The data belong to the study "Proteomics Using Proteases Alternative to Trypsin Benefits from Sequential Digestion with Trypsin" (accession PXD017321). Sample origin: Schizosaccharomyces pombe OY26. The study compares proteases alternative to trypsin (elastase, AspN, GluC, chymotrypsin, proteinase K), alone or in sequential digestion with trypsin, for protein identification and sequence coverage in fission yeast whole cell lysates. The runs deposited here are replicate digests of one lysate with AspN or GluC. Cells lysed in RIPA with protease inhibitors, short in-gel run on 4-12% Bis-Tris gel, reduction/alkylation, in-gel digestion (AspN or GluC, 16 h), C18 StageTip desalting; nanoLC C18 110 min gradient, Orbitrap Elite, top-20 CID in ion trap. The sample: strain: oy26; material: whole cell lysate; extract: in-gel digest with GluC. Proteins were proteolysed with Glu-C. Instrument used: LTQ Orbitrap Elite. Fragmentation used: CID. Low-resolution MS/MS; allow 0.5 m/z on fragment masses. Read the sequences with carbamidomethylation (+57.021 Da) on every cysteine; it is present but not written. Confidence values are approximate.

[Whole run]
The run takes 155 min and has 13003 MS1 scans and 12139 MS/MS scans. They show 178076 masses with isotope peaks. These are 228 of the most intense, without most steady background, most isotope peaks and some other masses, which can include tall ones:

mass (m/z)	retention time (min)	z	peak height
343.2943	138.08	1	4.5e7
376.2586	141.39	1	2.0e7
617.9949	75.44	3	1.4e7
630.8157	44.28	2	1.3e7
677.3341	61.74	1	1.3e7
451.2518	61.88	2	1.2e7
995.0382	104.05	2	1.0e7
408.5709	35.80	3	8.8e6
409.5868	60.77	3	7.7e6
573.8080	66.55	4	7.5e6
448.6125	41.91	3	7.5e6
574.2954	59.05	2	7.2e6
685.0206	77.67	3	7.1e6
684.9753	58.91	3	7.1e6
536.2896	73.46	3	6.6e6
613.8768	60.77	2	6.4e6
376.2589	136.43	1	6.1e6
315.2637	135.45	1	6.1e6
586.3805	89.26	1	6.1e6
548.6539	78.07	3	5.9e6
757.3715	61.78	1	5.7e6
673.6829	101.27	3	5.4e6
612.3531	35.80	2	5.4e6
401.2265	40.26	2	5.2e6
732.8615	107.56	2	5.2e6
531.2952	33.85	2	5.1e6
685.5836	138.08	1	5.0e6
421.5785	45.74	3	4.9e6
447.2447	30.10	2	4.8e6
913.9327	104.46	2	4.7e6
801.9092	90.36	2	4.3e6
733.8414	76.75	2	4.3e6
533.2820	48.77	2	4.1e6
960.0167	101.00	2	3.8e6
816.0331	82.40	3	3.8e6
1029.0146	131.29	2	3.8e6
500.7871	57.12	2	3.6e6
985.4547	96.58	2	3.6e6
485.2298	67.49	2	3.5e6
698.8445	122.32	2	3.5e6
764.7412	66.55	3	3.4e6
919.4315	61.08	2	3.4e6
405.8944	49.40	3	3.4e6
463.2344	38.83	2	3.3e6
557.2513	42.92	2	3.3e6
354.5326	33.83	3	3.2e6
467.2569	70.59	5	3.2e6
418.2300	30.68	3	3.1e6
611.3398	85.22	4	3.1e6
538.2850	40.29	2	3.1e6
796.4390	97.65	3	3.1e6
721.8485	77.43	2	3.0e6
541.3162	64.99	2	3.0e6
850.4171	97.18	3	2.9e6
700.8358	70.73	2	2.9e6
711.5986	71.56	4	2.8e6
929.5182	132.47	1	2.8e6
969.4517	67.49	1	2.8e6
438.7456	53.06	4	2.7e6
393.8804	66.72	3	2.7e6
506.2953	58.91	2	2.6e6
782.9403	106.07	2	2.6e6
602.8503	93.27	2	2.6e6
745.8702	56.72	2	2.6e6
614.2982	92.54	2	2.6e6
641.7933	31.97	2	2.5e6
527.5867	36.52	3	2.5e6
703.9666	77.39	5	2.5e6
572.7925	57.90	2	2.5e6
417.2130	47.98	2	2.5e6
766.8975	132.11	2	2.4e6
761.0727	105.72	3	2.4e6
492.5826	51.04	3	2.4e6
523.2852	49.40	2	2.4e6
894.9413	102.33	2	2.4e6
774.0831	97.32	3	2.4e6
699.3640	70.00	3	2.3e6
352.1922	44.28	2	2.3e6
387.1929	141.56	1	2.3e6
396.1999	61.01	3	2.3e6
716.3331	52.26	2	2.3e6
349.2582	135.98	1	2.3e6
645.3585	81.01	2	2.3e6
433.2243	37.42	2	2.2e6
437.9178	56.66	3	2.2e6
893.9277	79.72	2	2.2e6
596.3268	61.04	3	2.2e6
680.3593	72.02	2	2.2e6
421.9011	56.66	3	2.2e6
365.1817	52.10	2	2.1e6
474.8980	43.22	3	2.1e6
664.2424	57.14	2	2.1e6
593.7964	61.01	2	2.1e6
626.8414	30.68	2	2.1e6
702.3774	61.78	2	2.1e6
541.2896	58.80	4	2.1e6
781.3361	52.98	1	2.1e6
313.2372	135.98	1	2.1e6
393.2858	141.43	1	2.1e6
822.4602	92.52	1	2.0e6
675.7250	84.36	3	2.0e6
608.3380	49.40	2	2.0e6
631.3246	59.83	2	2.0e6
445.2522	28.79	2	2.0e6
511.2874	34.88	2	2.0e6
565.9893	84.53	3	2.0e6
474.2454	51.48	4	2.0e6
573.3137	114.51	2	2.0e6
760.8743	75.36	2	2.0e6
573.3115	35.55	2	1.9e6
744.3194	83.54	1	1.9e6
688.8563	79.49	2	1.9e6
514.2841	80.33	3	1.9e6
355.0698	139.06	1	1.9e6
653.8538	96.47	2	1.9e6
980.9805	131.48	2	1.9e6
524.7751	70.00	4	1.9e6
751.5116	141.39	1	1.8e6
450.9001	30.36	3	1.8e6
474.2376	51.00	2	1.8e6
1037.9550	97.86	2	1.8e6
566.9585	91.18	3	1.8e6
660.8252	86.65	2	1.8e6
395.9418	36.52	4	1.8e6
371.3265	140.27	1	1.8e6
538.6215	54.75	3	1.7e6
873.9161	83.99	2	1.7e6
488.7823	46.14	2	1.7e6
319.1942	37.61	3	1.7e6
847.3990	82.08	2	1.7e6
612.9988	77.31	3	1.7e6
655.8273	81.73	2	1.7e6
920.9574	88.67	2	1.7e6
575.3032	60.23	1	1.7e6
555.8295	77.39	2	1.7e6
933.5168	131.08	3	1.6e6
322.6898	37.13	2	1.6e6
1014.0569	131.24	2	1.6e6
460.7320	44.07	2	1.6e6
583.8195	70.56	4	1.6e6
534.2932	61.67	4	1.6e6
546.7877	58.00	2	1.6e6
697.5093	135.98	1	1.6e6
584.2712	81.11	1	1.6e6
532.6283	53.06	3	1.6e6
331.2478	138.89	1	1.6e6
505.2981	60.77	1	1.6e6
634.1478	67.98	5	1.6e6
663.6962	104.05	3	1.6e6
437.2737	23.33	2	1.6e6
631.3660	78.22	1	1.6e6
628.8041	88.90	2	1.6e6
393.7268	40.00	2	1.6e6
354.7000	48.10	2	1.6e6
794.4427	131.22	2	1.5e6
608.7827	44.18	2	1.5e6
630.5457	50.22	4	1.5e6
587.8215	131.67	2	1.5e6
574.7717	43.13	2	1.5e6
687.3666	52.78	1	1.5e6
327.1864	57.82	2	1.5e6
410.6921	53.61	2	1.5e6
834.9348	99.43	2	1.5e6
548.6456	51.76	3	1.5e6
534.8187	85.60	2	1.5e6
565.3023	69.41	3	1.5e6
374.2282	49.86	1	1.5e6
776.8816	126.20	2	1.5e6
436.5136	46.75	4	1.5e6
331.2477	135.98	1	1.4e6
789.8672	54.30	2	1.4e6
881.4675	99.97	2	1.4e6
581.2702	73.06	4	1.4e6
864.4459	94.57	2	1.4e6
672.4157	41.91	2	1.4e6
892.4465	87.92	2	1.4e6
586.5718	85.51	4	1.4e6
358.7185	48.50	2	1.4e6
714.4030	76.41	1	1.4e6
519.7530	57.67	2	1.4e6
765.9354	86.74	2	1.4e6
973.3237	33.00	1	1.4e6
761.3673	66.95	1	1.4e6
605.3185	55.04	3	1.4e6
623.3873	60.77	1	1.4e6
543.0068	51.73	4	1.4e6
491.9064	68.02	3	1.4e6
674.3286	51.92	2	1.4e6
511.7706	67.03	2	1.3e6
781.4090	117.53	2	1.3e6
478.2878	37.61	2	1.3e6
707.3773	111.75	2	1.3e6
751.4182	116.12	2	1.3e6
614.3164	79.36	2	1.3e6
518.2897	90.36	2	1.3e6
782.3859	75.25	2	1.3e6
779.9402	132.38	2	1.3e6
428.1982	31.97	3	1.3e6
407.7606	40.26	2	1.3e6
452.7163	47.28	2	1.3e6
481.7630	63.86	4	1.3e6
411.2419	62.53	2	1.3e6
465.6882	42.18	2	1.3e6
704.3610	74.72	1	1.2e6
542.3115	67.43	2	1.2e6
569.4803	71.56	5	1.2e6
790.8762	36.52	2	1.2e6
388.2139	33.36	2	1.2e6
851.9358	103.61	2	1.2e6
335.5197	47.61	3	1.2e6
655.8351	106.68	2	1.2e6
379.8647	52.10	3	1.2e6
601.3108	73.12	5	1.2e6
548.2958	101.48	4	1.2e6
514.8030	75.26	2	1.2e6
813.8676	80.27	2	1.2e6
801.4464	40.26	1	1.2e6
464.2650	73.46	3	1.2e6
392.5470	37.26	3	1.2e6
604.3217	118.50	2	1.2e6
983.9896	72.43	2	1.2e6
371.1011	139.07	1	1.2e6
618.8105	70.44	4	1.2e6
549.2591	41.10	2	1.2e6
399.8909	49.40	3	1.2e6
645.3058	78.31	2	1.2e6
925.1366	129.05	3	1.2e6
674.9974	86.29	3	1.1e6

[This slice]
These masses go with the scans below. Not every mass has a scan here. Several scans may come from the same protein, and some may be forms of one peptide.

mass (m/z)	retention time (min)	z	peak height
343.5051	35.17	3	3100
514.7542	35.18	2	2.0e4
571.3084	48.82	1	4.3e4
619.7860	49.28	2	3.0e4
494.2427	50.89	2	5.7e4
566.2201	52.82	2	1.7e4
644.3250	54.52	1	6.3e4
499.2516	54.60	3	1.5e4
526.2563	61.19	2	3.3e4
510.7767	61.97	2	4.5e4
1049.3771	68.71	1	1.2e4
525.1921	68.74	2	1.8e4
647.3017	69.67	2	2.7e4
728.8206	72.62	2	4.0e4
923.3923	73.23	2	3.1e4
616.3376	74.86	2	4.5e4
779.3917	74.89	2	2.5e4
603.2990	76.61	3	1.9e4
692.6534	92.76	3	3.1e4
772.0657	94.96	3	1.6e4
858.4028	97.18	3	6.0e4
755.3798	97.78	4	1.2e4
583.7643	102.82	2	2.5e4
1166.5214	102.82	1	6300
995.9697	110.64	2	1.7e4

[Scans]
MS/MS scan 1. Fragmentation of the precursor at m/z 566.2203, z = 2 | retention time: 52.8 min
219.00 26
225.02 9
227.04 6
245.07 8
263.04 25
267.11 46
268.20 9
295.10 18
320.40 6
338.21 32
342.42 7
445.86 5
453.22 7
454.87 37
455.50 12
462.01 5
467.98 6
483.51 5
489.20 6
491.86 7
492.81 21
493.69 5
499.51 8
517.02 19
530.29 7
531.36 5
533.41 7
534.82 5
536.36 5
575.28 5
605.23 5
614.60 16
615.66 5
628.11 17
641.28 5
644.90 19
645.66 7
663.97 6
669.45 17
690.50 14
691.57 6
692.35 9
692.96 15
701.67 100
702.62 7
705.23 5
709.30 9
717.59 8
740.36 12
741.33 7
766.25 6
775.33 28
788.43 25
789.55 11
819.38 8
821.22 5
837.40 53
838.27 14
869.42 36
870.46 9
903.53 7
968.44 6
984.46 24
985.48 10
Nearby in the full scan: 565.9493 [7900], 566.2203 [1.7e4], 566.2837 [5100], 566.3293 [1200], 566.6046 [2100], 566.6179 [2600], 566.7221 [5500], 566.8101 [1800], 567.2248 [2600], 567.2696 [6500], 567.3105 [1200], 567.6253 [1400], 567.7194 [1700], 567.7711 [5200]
Rank 1: YMKMDAEDE
Probability correct: 99%
From: Rho GDP-dissociation inhibitor (SPAC6F12.06, O14224)
Peak labels: y2 263.04; y6 709.30; y7 837.40; y8 968.44; b2 295.10; b5 669.45; b6 740.36; b7 869.42; b8 984.46; b8(2+) 492.81; y2-H2O 245.07; y7-H2O 819.38; b4-H2O 536.36; a2 267.11; b6 iso1 741.33; y7 iso1 838.27; b7 iso1 870.46; b8 iso1 985.48

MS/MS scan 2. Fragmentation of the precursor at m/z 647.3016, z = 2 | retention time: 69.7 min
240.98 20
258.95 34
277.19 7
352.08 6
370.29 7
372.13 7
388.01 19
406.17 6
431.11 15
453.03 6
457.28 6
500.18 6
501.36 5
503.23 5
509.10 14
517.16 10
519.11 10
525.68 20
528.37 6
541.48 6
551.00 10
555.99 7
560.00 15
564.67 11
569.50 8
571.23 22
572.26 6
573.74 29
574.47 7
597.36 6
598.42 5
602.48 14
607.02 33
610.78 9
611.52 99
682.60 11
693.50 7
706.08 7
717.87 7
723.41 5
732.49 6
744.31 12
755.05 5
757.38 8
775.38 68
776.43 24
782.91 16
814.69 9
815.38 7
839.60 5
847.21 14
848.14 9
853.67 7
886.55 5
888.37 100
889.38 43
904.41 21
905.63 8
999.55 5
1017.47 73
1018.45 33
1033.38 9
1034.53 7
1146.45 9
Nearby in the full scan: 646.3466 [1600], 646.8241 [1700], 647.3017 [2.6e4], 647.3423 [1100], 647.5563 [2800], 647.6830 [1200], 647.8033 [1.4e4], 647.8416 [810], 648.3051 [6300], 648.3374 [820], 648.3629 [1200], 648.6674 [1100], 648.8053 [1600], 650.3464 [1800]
Rank 1: IGREDGFIEEE
Probability correct: 99%
From: Transcription elongation factor spt5 (spt5, O13936)
Peak labels: y2 277.19; y3 406.17; y4 519.11; y6 723.41; b5 571.23; b7 775.38; b8 888.37; b9 1017.47; b10 1146.45; b10(2+) 573.74; b7-H2O 757.38; b9-H2O 999.55; y3-H2O or b7(2+) 388.01; b5 iso1 572.26; b7 iso1 776.43; b8 iso1 889.38; b9 iso1 1018.45

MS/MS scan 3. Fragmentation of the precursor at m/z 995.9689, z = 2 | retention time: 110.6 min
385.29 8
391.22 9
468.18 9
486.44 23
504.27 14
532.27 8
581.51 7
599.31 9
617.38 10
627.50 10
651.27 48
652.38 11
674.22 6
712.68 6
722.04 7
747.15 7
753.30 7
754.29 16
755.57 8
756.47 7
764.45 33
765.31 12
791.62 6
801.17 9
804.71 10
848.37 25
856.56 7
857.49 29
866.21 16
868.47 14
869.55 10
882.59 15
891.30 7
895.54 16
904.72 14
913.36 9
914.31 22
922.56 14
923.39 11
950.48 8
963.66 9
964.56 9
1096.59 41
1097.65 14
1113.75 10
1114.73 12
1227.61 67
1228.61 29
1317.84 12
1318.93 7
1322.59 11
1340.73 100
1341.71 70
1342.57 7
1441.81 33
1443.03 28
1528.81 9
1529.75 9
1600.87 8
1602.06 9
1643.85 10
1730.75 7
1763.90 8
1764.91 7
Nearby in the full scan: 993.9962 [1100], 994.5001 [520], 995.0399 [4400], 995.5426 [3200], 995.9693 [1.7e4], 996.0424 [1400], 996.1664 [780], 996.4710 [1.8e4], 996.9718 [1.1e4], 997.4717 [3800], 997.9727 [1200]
Rank 1: NIYFSKDIDMLTSDSLE
Probability correct: 99%
From: Mitochondrial acidic protein mam33 (SPBC776.07, O94675)
Peak labels: y6 651.27; y7 764.45; y8 895.54; y14 1600.87; y14(2+) 801.17; y15 1763.90; y15(2+) 882.59; b3 391.22; b7 868.47; b9 1096.59; b10 1227.61; b11 1340.73; b12 1441.81; b13 1528.81; b14 1643.85; b15 1730.75; b15(2+) 866.21; b16(2+) 922.56; y5-H2O 532.27; b8-NH3 964.56; y6 iso1 652.38; y7 iso1 765.31; b7 iso1 869.55; b9 iso1 1097.65; b10 iso1 1228.61; b11 iso1 1341.71; b13 iso1 1529.75; y14 iso1 1602.06; y15 iso1 1764.91

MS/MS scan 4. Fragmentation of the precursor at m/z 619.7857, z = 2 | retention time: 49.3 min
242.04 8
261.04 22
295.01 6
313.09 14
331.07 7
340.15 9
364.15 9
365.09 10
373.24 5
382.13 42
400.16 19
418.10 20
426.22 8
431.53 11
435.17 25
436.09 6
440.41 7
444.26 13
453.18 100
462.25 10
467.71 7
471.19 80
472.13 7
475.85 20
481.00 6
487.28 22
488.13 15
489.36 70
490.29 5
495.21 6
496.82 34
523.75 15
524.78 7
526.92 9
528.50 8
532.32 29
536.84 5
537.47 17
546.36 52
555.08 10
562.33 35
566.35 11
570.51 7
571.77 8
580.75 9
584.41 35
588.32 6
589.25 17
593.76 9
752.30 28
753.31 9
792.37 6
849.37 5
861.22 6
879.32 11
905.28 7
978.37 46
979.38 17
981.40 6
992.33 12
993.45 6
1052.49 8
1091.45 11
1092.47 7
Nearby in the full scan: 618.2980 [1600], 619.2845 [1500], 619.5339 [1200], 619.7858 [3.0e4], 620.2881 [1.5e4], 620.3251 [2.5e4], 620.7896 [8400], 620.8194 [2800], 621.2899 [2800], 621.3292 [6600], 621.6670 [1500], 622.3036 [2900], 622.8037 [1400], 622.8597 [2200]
Rank 1: VSADQHNPELE
Probability correct: 99%
From: Rho GDP-dissociation inhibitor (SPAC6F12.06, O14224)
Peak labels: y2 261.04; y4 487.28; y8 981.40; y9 1052.49; y9(2+) 526.92; y10(2+) 570.51; b4 373.24; b7 752.30; b9 978.37; b10 1091.45; b10(2+) 546.36; b7 iso1 753.31; b9 iso1 979.38; b10 iso1 1092.47

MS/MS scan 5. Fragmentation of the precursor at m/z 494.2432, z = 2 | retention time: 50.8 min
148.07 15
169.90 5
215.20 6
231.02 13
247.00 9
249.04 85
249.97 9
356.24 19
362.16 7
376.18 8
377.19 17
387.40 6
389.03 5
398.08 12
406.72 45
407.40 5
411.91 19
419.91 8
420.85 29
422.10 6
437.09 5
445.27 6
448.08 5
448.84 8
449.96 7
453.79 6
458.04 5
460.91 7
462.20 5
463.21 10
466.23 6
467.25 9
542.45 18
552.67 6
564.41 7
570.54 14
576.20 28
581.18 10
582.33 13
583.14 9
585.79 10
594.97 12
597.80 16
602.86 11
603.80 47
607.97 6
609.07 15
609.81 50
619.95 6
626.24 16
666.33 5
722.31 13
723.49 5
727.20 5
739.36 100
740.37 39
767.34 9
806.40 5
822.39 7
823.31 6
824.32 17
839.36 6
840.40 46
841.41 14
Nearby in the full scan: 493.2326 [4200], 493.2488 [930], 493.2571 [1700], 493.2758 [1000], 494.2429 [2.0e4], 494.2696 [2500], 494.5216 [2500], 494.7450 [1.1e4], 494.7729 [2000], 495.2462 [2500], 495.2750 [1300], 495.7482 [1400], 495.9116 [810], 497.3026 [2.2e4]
Rank 1: YGKNYITE
Probability correct: 99%
From: RuvB-like helicase 2 (rvb2, O94692)
Peak labels: y1 148.07; y2 249.04; y3 362.16; y6 767.34; y7 824.32; b4 463.21; b5 626.24; b6 739.36; b7 840.40; b7(2+) 420.85; y7-H2O 806.40; b4-H2O 445.27; b6-NH3 722.31; b7-H2O 822.39; b6-NH3 iso1 723.49; b6 iso1 740.37; b7 iso1 841.41

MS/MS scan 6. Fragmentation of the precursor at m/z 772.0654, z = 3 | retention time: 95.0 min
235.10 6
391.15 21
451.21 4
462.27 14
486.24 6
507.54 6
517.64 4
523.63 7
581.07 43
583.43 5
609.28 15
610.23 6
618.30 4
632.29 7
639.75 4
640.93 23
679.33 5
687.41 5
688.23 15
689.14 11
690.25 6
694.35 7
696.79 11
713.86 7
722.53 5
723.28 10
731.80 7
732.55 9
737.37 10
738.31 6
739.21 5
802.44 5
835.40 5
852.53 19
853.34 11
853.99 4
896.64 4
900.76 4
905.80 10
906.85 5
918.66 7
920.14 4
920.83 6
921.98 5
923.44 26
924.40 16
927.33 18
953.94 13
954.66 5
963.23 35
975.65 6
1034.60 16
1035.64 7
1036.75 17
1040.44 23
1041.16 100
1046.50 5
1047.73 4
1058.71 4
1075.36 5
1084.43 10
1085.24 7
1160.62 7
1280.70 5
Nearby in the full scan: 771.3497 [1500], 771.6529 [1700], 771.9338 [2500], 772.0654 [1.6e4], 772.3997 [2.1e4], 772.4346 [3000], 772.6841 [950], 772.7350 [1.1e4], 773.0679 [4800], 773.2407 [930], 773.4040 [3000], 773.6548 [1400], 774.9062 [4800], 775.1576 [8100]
Rank 1: LIHSPIASTNPFLADQFARSE
Probability correct: 99%
From: Protein sip5 (sip5, O74775)
Peak labels: y2 235.10; y3 391.15; y4 462.27; y5 609.28; y6 737.37; y7 852.53; y8 923.44; y11 1280.70; y11(2+) 640.93; b4 451.21; b7 732.55; b10 1034.60; b17(2+) 927.33; b19(2+) 1040.44; b20(2+) 1084.43; y7-NH3 835.40; y19(3+) or b13(2+) 696.79; b18-H2O(2+) or b18-NH3(2+) 953.94; y5 iso1 610.23; y6 iso1 738.31; y7 iso1 853.34; y8 iso1 924.40; b10 iso1 1035.64

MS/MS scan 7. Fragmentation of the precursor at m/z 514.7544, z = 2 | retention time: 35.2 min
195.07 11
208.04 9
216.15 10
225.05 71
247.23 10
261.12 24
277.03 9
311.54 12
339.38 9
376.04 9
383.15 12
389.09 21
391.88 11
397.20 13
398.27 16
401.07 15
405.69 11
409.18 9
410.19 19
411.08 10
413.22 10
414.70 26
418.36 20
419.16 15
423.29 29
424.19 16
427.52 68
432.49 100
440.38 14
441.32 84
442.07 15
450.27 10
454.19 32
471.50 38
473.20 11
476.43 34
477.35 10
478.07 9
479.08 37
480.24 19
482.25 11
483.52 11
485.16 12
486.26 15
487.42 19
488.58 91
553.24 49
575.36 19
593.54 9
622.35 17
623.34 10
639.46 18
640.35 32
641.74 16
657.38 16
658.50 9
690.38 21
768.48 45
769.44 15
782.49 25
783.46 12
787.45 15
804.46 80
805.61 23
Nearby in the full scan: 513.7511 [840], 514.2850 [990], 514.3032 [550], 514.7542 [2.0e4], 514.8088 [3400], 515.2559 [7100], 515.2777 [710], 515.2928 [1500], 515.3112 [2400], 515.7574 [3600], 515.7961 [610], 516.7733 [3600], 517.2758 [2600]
Rank 1: SHNDVSKLE
Probability correct: 99%
From: RuvB-like helicase 2 (rvb2, O94692)
Peak labels: y2 261.12; y4 476.43; y5 575.36; y6 690.38; y7 804.46; y8(2+) 471.50; b2 225.05; b4 454.19; b5 553.24; b6 640.35; b7 768.48; b8(2+) 441.32; y7-NH3 787.45; y4 iso1 477.35; b7 iso1 769.44; y7 iso1 805.61

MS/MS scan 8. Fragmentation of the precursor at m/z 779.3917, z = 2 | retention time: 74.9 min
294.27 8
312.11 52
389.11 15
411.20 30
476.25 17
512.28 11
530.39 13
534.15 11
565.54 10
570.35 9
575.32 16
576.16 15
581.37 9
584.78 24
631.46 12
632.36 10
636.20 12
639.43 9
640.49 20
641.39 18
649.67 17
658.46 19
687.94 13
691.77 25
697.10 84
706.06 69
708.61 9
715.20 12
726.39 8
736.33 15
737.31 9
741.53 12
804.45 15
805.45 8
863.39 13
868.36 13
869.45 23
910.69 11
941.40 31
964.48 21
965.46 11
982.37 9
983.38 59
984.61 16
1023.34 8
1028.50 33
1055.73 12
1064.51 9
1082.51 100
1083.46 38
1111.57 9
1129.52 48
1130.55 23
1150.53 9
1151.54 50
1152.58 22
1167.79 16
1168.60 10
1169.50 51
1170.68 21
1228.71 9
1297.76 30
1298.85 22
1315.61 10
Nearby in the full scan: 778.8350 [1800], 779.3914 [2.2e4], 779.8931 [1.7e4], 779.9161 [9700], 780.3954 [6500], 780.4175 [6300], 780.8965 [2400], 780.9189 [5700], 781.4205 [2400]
Against scan 7, this peptide measures about 529.27 Da heavier. Recurring here: that scan's y4, y5 and y7. Shifted by that mass: that scan's b4 to 983.38 (b9 here), b5 to 1082.51 (b10 here), b6 to 1169.50 (b11 here), b7 to 1297.76 (b12 here).
Rank 1: (ac)-SISVTSHNDVSKLE
Probability correct: 99%
From: RuvB-like helicase 2 (rvb2, O94692)
Peak labels: y3 389.11; y4 476.25; y5 575.32; y7 804.45; y8 941.40; y9 1028.50; y10 1129.52; y10(2+) 565.54; y11 1228.71; y12 1315.61; y12(2+) 658.46; b5 530.39; b8 868.36; b9 983.38; b10 1082.51; b11 1169.50; b12 1297.76; b3-H2O 312.11; b4-H2O 411.20; b5-H2O 512.28; b7-H2O 736.33; b10-H2O 1064.51; b11-H2O 1151.54; a7 726.39; b13(2+) or y13-H2O(2+) 706.06; b7-H2O iso1 737.31; y7 iso1 805.45; b10 iso1 1083.46; y10 iso1 1130.55; b11-H2O iso1 1152.58; b11 iso1 1170.68; b12 iso1 1298.85

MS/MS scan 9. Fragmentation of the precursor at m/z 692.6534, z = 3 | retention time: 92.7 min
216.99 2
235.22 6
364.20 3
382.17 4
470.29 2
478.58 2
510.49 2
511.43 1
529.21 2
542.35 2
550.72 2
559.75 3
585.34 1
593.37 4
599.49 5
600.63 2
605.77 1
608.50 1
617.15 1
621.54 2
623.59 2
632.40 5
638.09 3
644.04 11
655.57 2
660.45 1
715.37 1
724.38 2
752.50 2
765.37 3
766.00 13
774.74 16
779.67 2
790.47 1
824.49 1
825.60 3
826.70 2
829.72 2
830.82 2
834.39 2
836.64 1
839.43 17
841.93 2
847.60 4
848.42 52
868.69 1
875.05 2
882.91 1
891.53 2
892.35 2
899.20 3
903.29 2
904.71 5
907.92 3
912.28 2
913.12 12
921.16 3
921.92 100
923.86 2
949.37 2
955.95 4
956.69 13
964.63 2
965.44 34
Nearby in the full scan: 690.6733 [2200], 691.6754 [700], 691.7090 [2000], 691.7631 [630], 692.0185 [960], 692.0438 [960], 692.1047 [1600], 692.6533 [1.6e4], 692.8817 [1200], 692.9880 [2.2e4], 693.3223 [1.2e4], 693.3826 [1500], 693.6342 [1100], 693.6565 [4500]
Rank 1: VHKNNSYLNDGFGTFFSE
Probability correct: 90%
From: Tubulin alpha-1 chain (nda2, P04688)
Peak labels: y2 235.22; y3 382.17; y4 529.21; y7 834.39; b14(2+) 774.74; b16(2+) 921.92; b17(2+) 965.44; b17(3+) 644.04; y3-H2O 364.20; b7-H2O 825.60; b8 or b17-NH3(2+) 956.69; b7-H2O iso1 826.70

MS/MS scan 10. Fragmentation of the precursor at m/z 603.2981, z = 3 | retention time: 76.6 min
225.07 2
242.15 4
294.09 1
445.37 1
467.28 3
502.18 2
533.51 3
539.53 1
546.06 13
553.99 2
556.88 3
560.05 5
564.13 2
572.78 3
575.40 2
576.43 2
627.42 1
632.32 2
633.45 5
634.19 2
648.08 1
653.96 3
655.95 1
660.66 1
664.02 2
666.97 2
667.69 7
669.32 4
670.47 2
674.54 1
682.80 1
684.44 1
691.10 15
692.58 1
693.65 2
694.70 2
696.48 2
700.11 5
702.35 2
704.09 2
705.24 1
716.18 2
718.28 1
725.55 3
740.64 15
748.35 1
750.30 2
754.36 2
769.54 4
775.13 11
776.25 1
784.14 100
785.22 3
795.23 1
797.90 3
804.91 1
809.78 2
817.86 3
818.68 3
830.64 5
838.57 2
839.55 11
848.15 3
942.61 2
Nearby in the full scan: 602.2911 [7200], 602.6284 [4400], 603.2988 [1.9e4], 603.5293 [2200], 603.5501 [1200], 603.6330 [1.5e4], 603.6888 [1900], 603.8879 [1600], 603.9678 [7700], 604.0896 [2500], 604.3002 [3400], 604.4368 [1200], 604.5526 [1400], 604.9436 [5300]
Rank 1: LQSVDAERLAEEYRE
Probability correct: 98%
From: Transcription elongation factor spt5 (spt5, O13936)
Peak labels: y3 467.28; y10(2+) 633.45; y11(2+) 691.10; y12(2+) 740.64; y13(2+) 784.14; y14(2+) 848.15; b2 242.15; y13-H2O(2+) 775.13

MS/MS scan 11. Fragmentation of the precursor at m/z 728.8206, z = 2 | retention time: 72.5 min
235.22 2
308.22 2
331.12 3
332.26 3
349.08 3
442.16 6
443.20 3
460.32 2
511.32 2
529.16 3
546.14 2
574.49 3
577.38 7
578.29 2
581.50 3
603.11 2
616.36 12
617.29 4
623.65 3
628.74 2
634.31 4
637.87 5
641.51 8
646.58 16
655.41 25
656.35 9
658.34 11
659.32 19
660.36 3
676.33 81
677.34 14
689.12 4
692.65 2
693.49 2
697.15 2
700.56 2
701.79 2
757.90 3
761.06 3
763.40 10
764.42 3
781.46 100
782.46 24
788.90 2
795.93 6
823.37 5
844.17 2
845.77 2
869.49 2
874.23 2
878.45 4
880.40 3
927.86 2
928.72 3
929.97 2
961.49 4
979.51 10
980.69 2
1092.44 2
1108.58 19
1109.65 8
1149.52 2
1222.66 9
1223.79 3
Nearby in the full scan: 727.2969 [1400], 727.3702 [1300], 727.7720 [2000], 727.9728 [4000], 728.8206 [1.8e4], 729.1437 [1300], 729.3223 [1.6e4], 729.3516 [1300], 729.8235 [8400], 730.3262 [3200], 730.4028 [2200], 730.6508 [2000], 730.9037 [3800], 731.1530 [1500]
Rank 1: HGIGPDGFPTENSE
Probability correct: 99%
From: Tubulin alpha-1 chain (nda2, P04688)
Peak labels: y2 235.22; y3 349.08; y6 676.33; y7 823.37; y8 880.40; y11 1149.52; b3 308.22; b6 577.38; b7 634.31; b8 781.46; b9 878.45; b10 979.51; b11 1108.58; b12 1222.66; b13(2+) 655.41; y3-H2O 331.12; y6-H2O 658.34; y6-NH3 659.32; b7-H2O 616.36; b8-H2O 763.40; b10-H2O 961.49; b6 iso1 578.29; b7-H2O iso1 617.29; y6-NH3 iso1 660.36; y6 iso1 677.34; b8 iso1 782.46; b10 iso1 980.69; b11 iso1 1109.65; b12 iso1 1223.79

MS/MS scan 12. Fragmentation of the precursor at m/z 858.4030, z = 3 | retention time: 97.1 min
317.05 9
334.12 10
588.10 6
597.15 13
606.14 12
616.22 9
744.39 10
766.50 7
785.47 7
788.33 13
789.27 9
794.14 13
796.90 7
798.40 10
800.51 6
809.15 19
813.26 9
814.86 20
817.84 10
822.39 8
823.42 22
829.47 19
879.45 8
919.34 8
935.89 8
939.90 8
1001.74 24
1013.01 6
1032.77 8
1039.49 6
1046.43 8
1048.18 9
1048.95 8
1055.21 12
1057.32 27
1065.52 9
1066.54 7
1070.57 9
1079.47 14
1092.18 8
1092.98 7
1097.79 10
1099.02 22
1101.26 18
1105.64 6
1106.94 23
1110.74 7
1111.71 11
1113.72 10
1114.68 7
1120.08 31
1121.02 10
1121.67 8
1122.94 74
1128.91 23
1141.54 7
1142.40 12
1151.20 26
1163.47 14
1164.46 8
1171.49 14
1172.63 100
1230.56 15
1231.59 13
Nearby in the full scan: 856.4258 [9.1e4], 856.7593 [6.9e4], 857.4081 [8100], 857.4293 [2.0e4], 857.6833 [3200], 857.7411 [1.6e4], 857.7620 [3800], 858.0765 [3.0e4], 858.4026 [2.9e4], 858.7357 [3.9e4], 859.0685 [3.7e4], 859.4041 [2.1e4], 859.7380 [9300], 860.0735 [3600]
Rank 1: unidentified

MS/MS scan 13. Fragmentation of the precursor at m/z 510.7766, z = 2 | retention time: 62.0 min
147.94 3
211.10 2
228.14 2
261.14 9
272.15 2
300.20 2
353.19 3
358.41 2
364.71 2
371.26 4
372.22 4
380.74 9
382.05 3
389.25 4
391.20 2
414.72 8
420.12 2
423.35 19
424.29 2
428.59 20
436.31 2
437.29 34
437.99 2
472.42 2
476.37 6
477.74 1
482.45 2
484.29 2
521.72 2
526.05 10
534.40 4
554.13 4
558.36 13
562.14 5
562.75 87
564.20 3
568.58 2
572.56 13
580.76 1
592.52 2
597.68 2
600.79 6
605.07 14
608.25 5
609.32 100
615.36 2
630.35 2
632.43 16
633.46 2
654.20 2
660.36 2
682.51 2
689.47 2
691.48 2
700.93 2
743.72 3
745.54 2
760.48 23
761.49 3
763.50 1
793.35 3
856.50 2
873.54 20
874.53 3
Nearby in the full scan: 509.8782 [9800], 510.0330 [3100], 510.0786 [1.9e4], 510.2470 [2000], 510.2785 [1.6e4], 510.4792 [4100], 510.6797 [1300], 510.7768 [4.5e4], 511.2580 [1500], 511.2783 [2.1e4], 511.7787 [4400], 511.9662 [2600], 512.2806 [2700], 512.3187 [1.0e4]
Rank 1: ARYLQQLE
Probability correct: 90%
From: V-type proton ATPase subunit a (vph1, O13742)
Peak labels: y2 261.14; y3 389.25; y5 630.35; b5 632.43; b6 760.48; b6(2+) 380.74; b7 873.54; b7(2+) 437.29; y3-H2O 371.26; y3-NH3 372.22; b7-NH3 856.50; a4 476.37; b5 iso1 633.46; b6 iso1 761.49; b7 iso1 874.53

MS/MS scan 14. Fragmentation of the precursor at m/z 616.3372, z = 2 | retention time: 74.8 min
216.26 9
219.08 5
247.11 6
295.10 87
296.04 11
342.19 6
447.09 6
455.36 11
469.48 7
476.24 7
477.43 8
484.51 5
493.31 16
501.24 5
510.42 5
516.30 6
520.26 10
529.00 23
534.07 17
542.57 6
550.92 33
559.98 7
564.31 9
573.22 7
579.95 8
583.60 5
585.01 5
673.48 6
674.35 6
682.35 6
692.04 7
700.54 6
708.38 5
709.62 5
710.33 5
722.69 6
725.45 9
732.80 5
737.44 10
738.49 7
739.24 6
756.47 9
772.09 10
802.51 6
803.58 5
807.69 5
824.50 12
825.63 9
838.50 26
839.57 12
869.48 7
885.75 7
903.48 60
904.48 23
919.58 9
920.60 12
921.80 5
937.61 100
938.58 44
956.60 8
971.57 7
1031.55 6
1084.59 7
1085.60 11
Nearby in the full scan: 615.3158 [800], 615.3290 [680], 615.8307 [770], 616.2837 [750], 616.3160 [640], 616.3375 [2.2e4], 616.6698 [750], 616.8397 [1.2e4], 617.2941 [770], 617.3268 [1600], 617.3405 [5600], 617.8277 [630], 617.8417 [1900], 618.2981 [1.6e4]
Rank 1: ISKPGNGALVFE
Probability correct: 98%
From: Mitochondrial acidic protein mam33 (SPBC776.07, O94675)
Peak labels: y2 295.10; y9 903.48; y10 1031.55; y10(2+) 516.30; y11(2+) 559.98; b8 725.45; b9 838.50; b10 937.61; b11 1084.59; y11-H2O(2+) 550.92; b8-NH3 708.38; b10-H2O 919.58; b10-NH3 920.60; a5 455.36; b9 iso1 839.57; y9 iso1 904.48; b10-NH3 iso1 921.80; b10 iso1 938.58

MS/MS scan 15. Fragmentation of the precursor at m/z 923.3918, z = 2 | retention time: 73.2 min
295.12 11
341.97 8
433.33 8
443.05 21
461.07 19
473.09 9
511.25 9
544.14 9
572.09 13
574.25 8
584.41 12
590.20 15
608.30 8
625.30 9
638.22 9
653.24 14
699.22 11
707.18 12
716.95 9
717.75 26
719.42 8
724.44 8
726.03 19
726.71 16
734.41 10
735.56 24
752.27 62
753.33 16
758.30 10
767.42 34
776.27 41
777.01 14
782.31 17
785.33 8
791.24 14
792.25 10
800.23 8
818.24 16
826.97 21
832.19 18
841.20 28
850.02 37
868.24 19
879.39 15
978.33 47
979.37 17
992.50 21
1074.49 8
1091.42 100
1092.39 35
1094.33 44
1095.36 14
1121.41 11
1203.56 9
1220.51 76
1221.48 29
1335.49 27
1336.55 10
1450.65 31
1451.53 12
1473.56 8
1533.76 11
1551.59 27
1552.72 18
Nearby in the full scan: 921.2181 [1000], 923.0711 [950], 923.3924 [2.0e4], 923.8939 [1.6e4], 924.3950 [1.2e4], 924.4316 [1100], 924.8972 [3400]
Compared with scan 4, the neutral mass is about 607.21 Da heavier. Shared peaks include that scan's b7, b9 and b10. Shifted by that mass, divided by the ion's charge: that scan's b10(2+) to 850.02 (b15(2+) here), y2 to 868.24 (y7 here), y4 to 1094.33 (y9 here).
Rank 1: VSADQHNPELEDDTFE
Probability correct: 99%
From: Rho GDP-dissociation inhibitor (SPAC6F12.06, O14224)
Peak labels: y2 295.12; y4 511.25; y7 868.24; y9 1094.33; y12 1473.56; b6 638.22; b7 752.27; b9 978.33; b10 1091.42; b11 1220.51; b12 1335.49; b13 1450.65; b14 1551.59; b14(2+) 776.27; b15(2+) 850.02; y5-H2O 608.30; b8-NH3 832.19; b10-NH3 1074.49; b14-H2O(2+) 767.42; a5 473.09; b7 iso1 753.33; b9 iso1 979.37; b10 iso1 1092.39; y9 iso1 1095.36; b11 iso1 1221.48; b12 iso1 1336.55; b13 iso1 1451.53; b14 iso1 1552.72

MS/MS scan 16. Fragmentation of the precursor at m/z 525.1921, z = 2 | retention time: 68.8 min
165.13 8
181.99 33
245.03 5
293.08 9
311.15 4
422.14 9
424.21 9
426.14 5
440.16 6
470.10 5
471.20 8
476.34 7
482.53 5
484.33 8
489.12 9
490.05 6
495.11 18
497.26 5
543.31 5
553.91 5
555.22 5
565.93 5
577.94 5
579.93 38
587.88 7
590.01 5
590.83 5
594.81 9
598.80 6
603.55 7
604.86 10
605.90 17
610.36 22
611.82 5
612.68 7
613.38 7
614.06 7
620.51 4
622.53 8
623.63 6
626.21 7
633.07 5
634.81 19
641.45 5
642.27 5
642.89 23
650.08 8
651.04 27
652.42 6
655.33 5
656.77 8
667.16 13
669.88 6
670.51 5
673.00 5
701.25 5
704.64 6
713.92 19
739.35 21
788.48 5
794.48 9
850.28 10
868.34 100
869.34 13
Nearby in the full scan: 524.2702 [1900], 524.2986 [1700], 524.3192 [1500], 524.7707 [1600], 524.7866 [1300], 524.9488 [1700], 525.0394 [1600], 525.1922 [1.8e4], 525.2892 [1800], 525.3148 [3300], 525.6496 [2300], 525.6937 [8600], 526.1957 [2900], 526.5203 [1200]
Rank 1: MYEADEEY
Probability correct: 99%
From: Tubulin alpha-1 chain (nda2, P04688)
Peak labels: y1 181.99; y2 311.15; y3 440.16; y4 555.22; y5 626.21; b3 424.21; b4 495.11; b5 610.36; b6 739.35; b7 868.34; y2-H2O 293.08; y3-H2O 422.14; b7-H2O 850.28; b7 iso1 869.34

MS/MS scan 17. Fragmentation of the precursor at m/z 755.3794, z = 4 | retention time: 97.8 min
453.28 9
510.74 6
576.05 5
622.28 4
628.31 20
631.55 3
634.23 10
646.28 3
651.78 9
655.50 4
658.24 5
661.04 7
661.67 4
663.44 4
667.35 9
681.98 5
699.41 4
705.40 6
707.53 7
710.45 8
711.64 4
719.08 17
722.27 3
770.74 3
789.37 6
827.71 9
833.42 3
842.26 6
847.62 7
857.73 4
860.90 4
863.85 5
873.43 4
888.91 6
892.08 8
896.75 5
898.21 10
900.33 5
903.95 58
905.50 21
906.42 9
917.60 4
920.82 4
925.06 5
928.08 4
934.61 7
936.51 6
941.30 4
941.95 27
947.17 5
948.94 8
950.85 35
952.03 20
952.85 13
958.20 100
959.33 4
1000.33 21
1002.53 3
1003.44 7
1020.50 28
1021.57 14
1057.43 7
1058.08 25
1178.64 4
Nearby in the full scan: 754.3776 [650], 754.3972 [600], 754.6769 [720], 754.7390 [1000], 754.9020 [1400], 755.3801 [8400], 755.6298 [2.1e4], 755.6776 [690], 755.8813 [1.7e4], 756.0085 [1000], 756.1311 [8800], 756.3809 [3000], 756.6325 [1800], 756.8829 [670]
Rank 1: FANVLTKADAFFSKSGNTVDPLRNNYE
Probability correct: 99%
From: V-type proton ATPase subunit a (vph1, O13742)
Peak labels: y7 905.50; y7(2+) 453.28; y8 1020.50; y15(2+) 847.62; b6 646.28; b11 1178.64; b18(2+) 950.85; b18(3+) 634.23; b19(2+) 1000.33; b19(3+) 667.35; b23(3+) 827.71; b25(3+) 903.95; b18-NH3(2+) or b18-H2O(2+) 941.95; y26(3+) or b26(3+) 958.20; y7 iso1 906.42; y8 iso1 1021.57

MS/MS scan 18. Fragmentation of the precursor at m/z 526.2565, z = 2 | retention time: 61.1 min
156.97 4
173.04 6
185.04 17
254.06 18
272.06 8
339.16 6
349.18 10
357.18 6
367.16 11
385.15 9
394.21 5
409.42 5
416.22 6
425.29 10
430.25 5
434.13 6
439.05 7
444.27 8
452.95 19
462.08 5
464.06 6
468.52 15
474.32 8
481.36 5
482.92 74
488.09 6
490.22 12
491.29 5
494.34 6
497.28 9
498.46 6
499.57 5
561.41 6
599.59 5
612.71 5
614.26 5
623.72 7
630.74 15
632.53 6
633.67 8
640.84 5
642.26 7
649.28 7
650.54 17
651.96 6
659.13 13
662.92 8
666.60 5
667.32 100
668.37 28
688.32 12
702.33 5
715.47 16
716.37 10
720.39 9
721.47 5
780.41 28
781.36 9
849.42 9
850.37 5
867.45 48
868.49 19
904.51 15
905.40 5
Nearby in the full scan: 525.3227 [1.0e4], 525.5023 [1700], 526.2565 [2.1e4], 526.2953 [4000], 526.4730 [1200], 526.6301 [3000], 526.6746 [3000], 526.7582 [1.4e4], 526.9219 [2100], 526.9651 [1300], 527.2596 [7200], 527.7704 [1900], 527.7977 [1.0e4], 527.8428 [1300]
Rank 1: SPSLFRSEE
Probability correct: 99%
From: V-type proton ATPase subunit a (vph1, O13742)
Peak labels: y5 667.32; y6 780.41; y7 867.45; y8(2+) 482.92; b2 185.04; b3 272.06; b4 385.15; b6 688.32; b8 904.51; b8(2+) 452.95; y5-H2O 649.28; y7-H2O 849.42; y7-H2O(2+) 425.29; b3-H2O 254.06; b4-H2O 367.16; a4 357.18; y5 iso1 668.37; y6 iso1 781.36; y7 iso1 868.49; b8 iso1 905.40

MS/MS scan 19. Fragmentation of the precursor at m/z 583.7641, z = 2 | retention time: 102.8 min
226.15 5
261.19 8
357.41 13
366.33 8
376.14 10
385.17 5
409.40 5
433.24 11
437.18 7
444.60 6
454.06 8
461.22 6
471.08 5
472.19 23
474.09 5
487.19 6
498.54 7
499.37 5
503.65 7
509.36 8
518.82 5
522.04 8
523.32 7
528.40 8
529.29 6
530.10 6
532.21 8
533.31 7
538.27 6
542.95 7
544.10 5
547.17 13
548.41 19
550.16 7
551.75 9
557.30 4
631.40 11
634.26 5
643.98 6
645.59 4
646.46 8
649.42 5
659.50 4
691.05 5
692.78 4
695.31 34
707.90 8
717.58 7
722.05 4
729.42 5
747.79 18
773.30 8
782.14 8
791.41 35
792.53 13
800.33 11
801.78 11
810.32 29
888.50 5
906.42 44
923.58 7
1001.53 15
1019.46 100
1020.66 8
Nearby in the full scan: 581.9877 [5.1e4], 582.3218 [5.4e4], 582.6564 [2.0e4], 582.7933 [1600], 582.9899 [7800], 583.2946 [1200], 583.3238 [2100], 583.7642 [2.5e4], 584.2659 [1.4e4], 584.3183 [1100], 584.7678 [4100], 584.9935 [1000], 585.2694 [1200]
Rank 1: ATALDDGFDIE
Probability correct: 99%
From: Mitochondrial acidic protein mam33 (SPBC776.07, O94675)
Peak labels: y2 261.19; y3 376.14; y4 523.32; y6 695.31; y7 810.32; b4 357.41; b5 472.19; b8 791.41; b9 906.42; b10 1019.46; b3-H2O 226.15; b8-H2O 773.30; b10-H2O 1001.53; b8 iso1 792.53; b10 iso1 1020.66

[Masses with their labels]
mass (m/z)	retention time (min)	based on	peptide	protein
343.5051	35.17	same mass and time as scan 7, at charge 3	SHNDVSKLE	rvb2
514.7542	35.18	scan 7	SHNDVSKLE	rvb2
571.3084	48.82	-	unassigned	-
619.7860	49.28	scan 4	VSADQHNPELE	SPAC6F12.06
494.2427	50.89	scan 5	YGKNYITE	rvb2
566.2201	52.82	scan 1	YMKMDAEDE	SPAC6F12.06
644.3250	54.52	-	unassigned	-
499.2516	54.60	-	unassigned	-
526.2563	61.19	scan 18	SPSLFRSEE	vph1
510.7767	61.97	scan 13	ARYLQQLE	vph1
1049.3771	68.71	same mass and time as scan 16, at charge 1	MYEADEEY	nda2
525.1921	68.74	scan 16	MYEADEEY	nda2
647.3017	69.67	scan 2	IGREDGFIEEE	spt5
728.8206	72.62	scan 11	HGIGPDGFPTENSE	nda2
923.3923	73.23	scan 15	VSADQHNPELEDDTFE	SPAC6F12.06
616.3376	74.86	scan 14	ISKPGNGALVFE	SPBC776.07
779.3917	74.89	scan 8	(ac)-SISVTSHNDVSKLE	rvb2
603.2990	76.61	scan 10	LQSVDAERLAEEYRE	spt5
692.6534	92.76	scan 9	VHKNNSYLNDGFGTFFSE	nda2
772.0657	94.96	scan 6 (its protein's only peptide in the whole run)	LIHSPIASTNPFLADQFARSE	sip5 (rests on one peptide)
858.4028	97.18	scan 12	unassigned	-
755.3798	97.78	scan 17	FANVLTKADAFFSKSGNTVDPLRNNYE	vph1
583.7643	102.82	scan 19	ATALDDGFDIE	SPBC776.07
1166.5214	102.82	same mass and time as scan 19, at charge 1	ATALDDGFDIE	SPBC776.07
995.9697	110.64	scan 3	NIYFSKDIDMLTSDSLE	SPBC776.07

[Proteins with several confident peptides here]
- Scans 1, 4 and 15: 3 peptides of Rho GDP-dissociation inhibitor (SPAC6F12.06, O14224). These scans cover residues 7-22 and 38-46 of its 205 residues.
- Scans 2 and 10: 2 peptides of Transcription elongation factor spt5 (spt5, O13936). These scans cover residues 167-177 and 199-213 of its 990 residues.
- Scans 3, 14 and 19: 3 peptides of Mitochondrial acidic protein mam33 (SPBC776.07, O94675). These scans cover residues 164-203 of its 269 residues.
- Scans 5, 7 and 8: 3 peptides of RuvB-like helicase 2 (rvb2, O94692). These scans cover residues 2-15 and 440-447 of its 465 residues.
- Scans 9, 11 and 16: 3 peptides of Tubulin alpha-1 chain (nda2, P04688). These scans cover residues 28-59 and 448-455 of its 455 residues.
- Scans 13, 17 and 18: 3 peptides of V-type proton ATPase subunit a (vph1, O13742). These scans cover residues 2-10 and 124-158 of its 831 residues.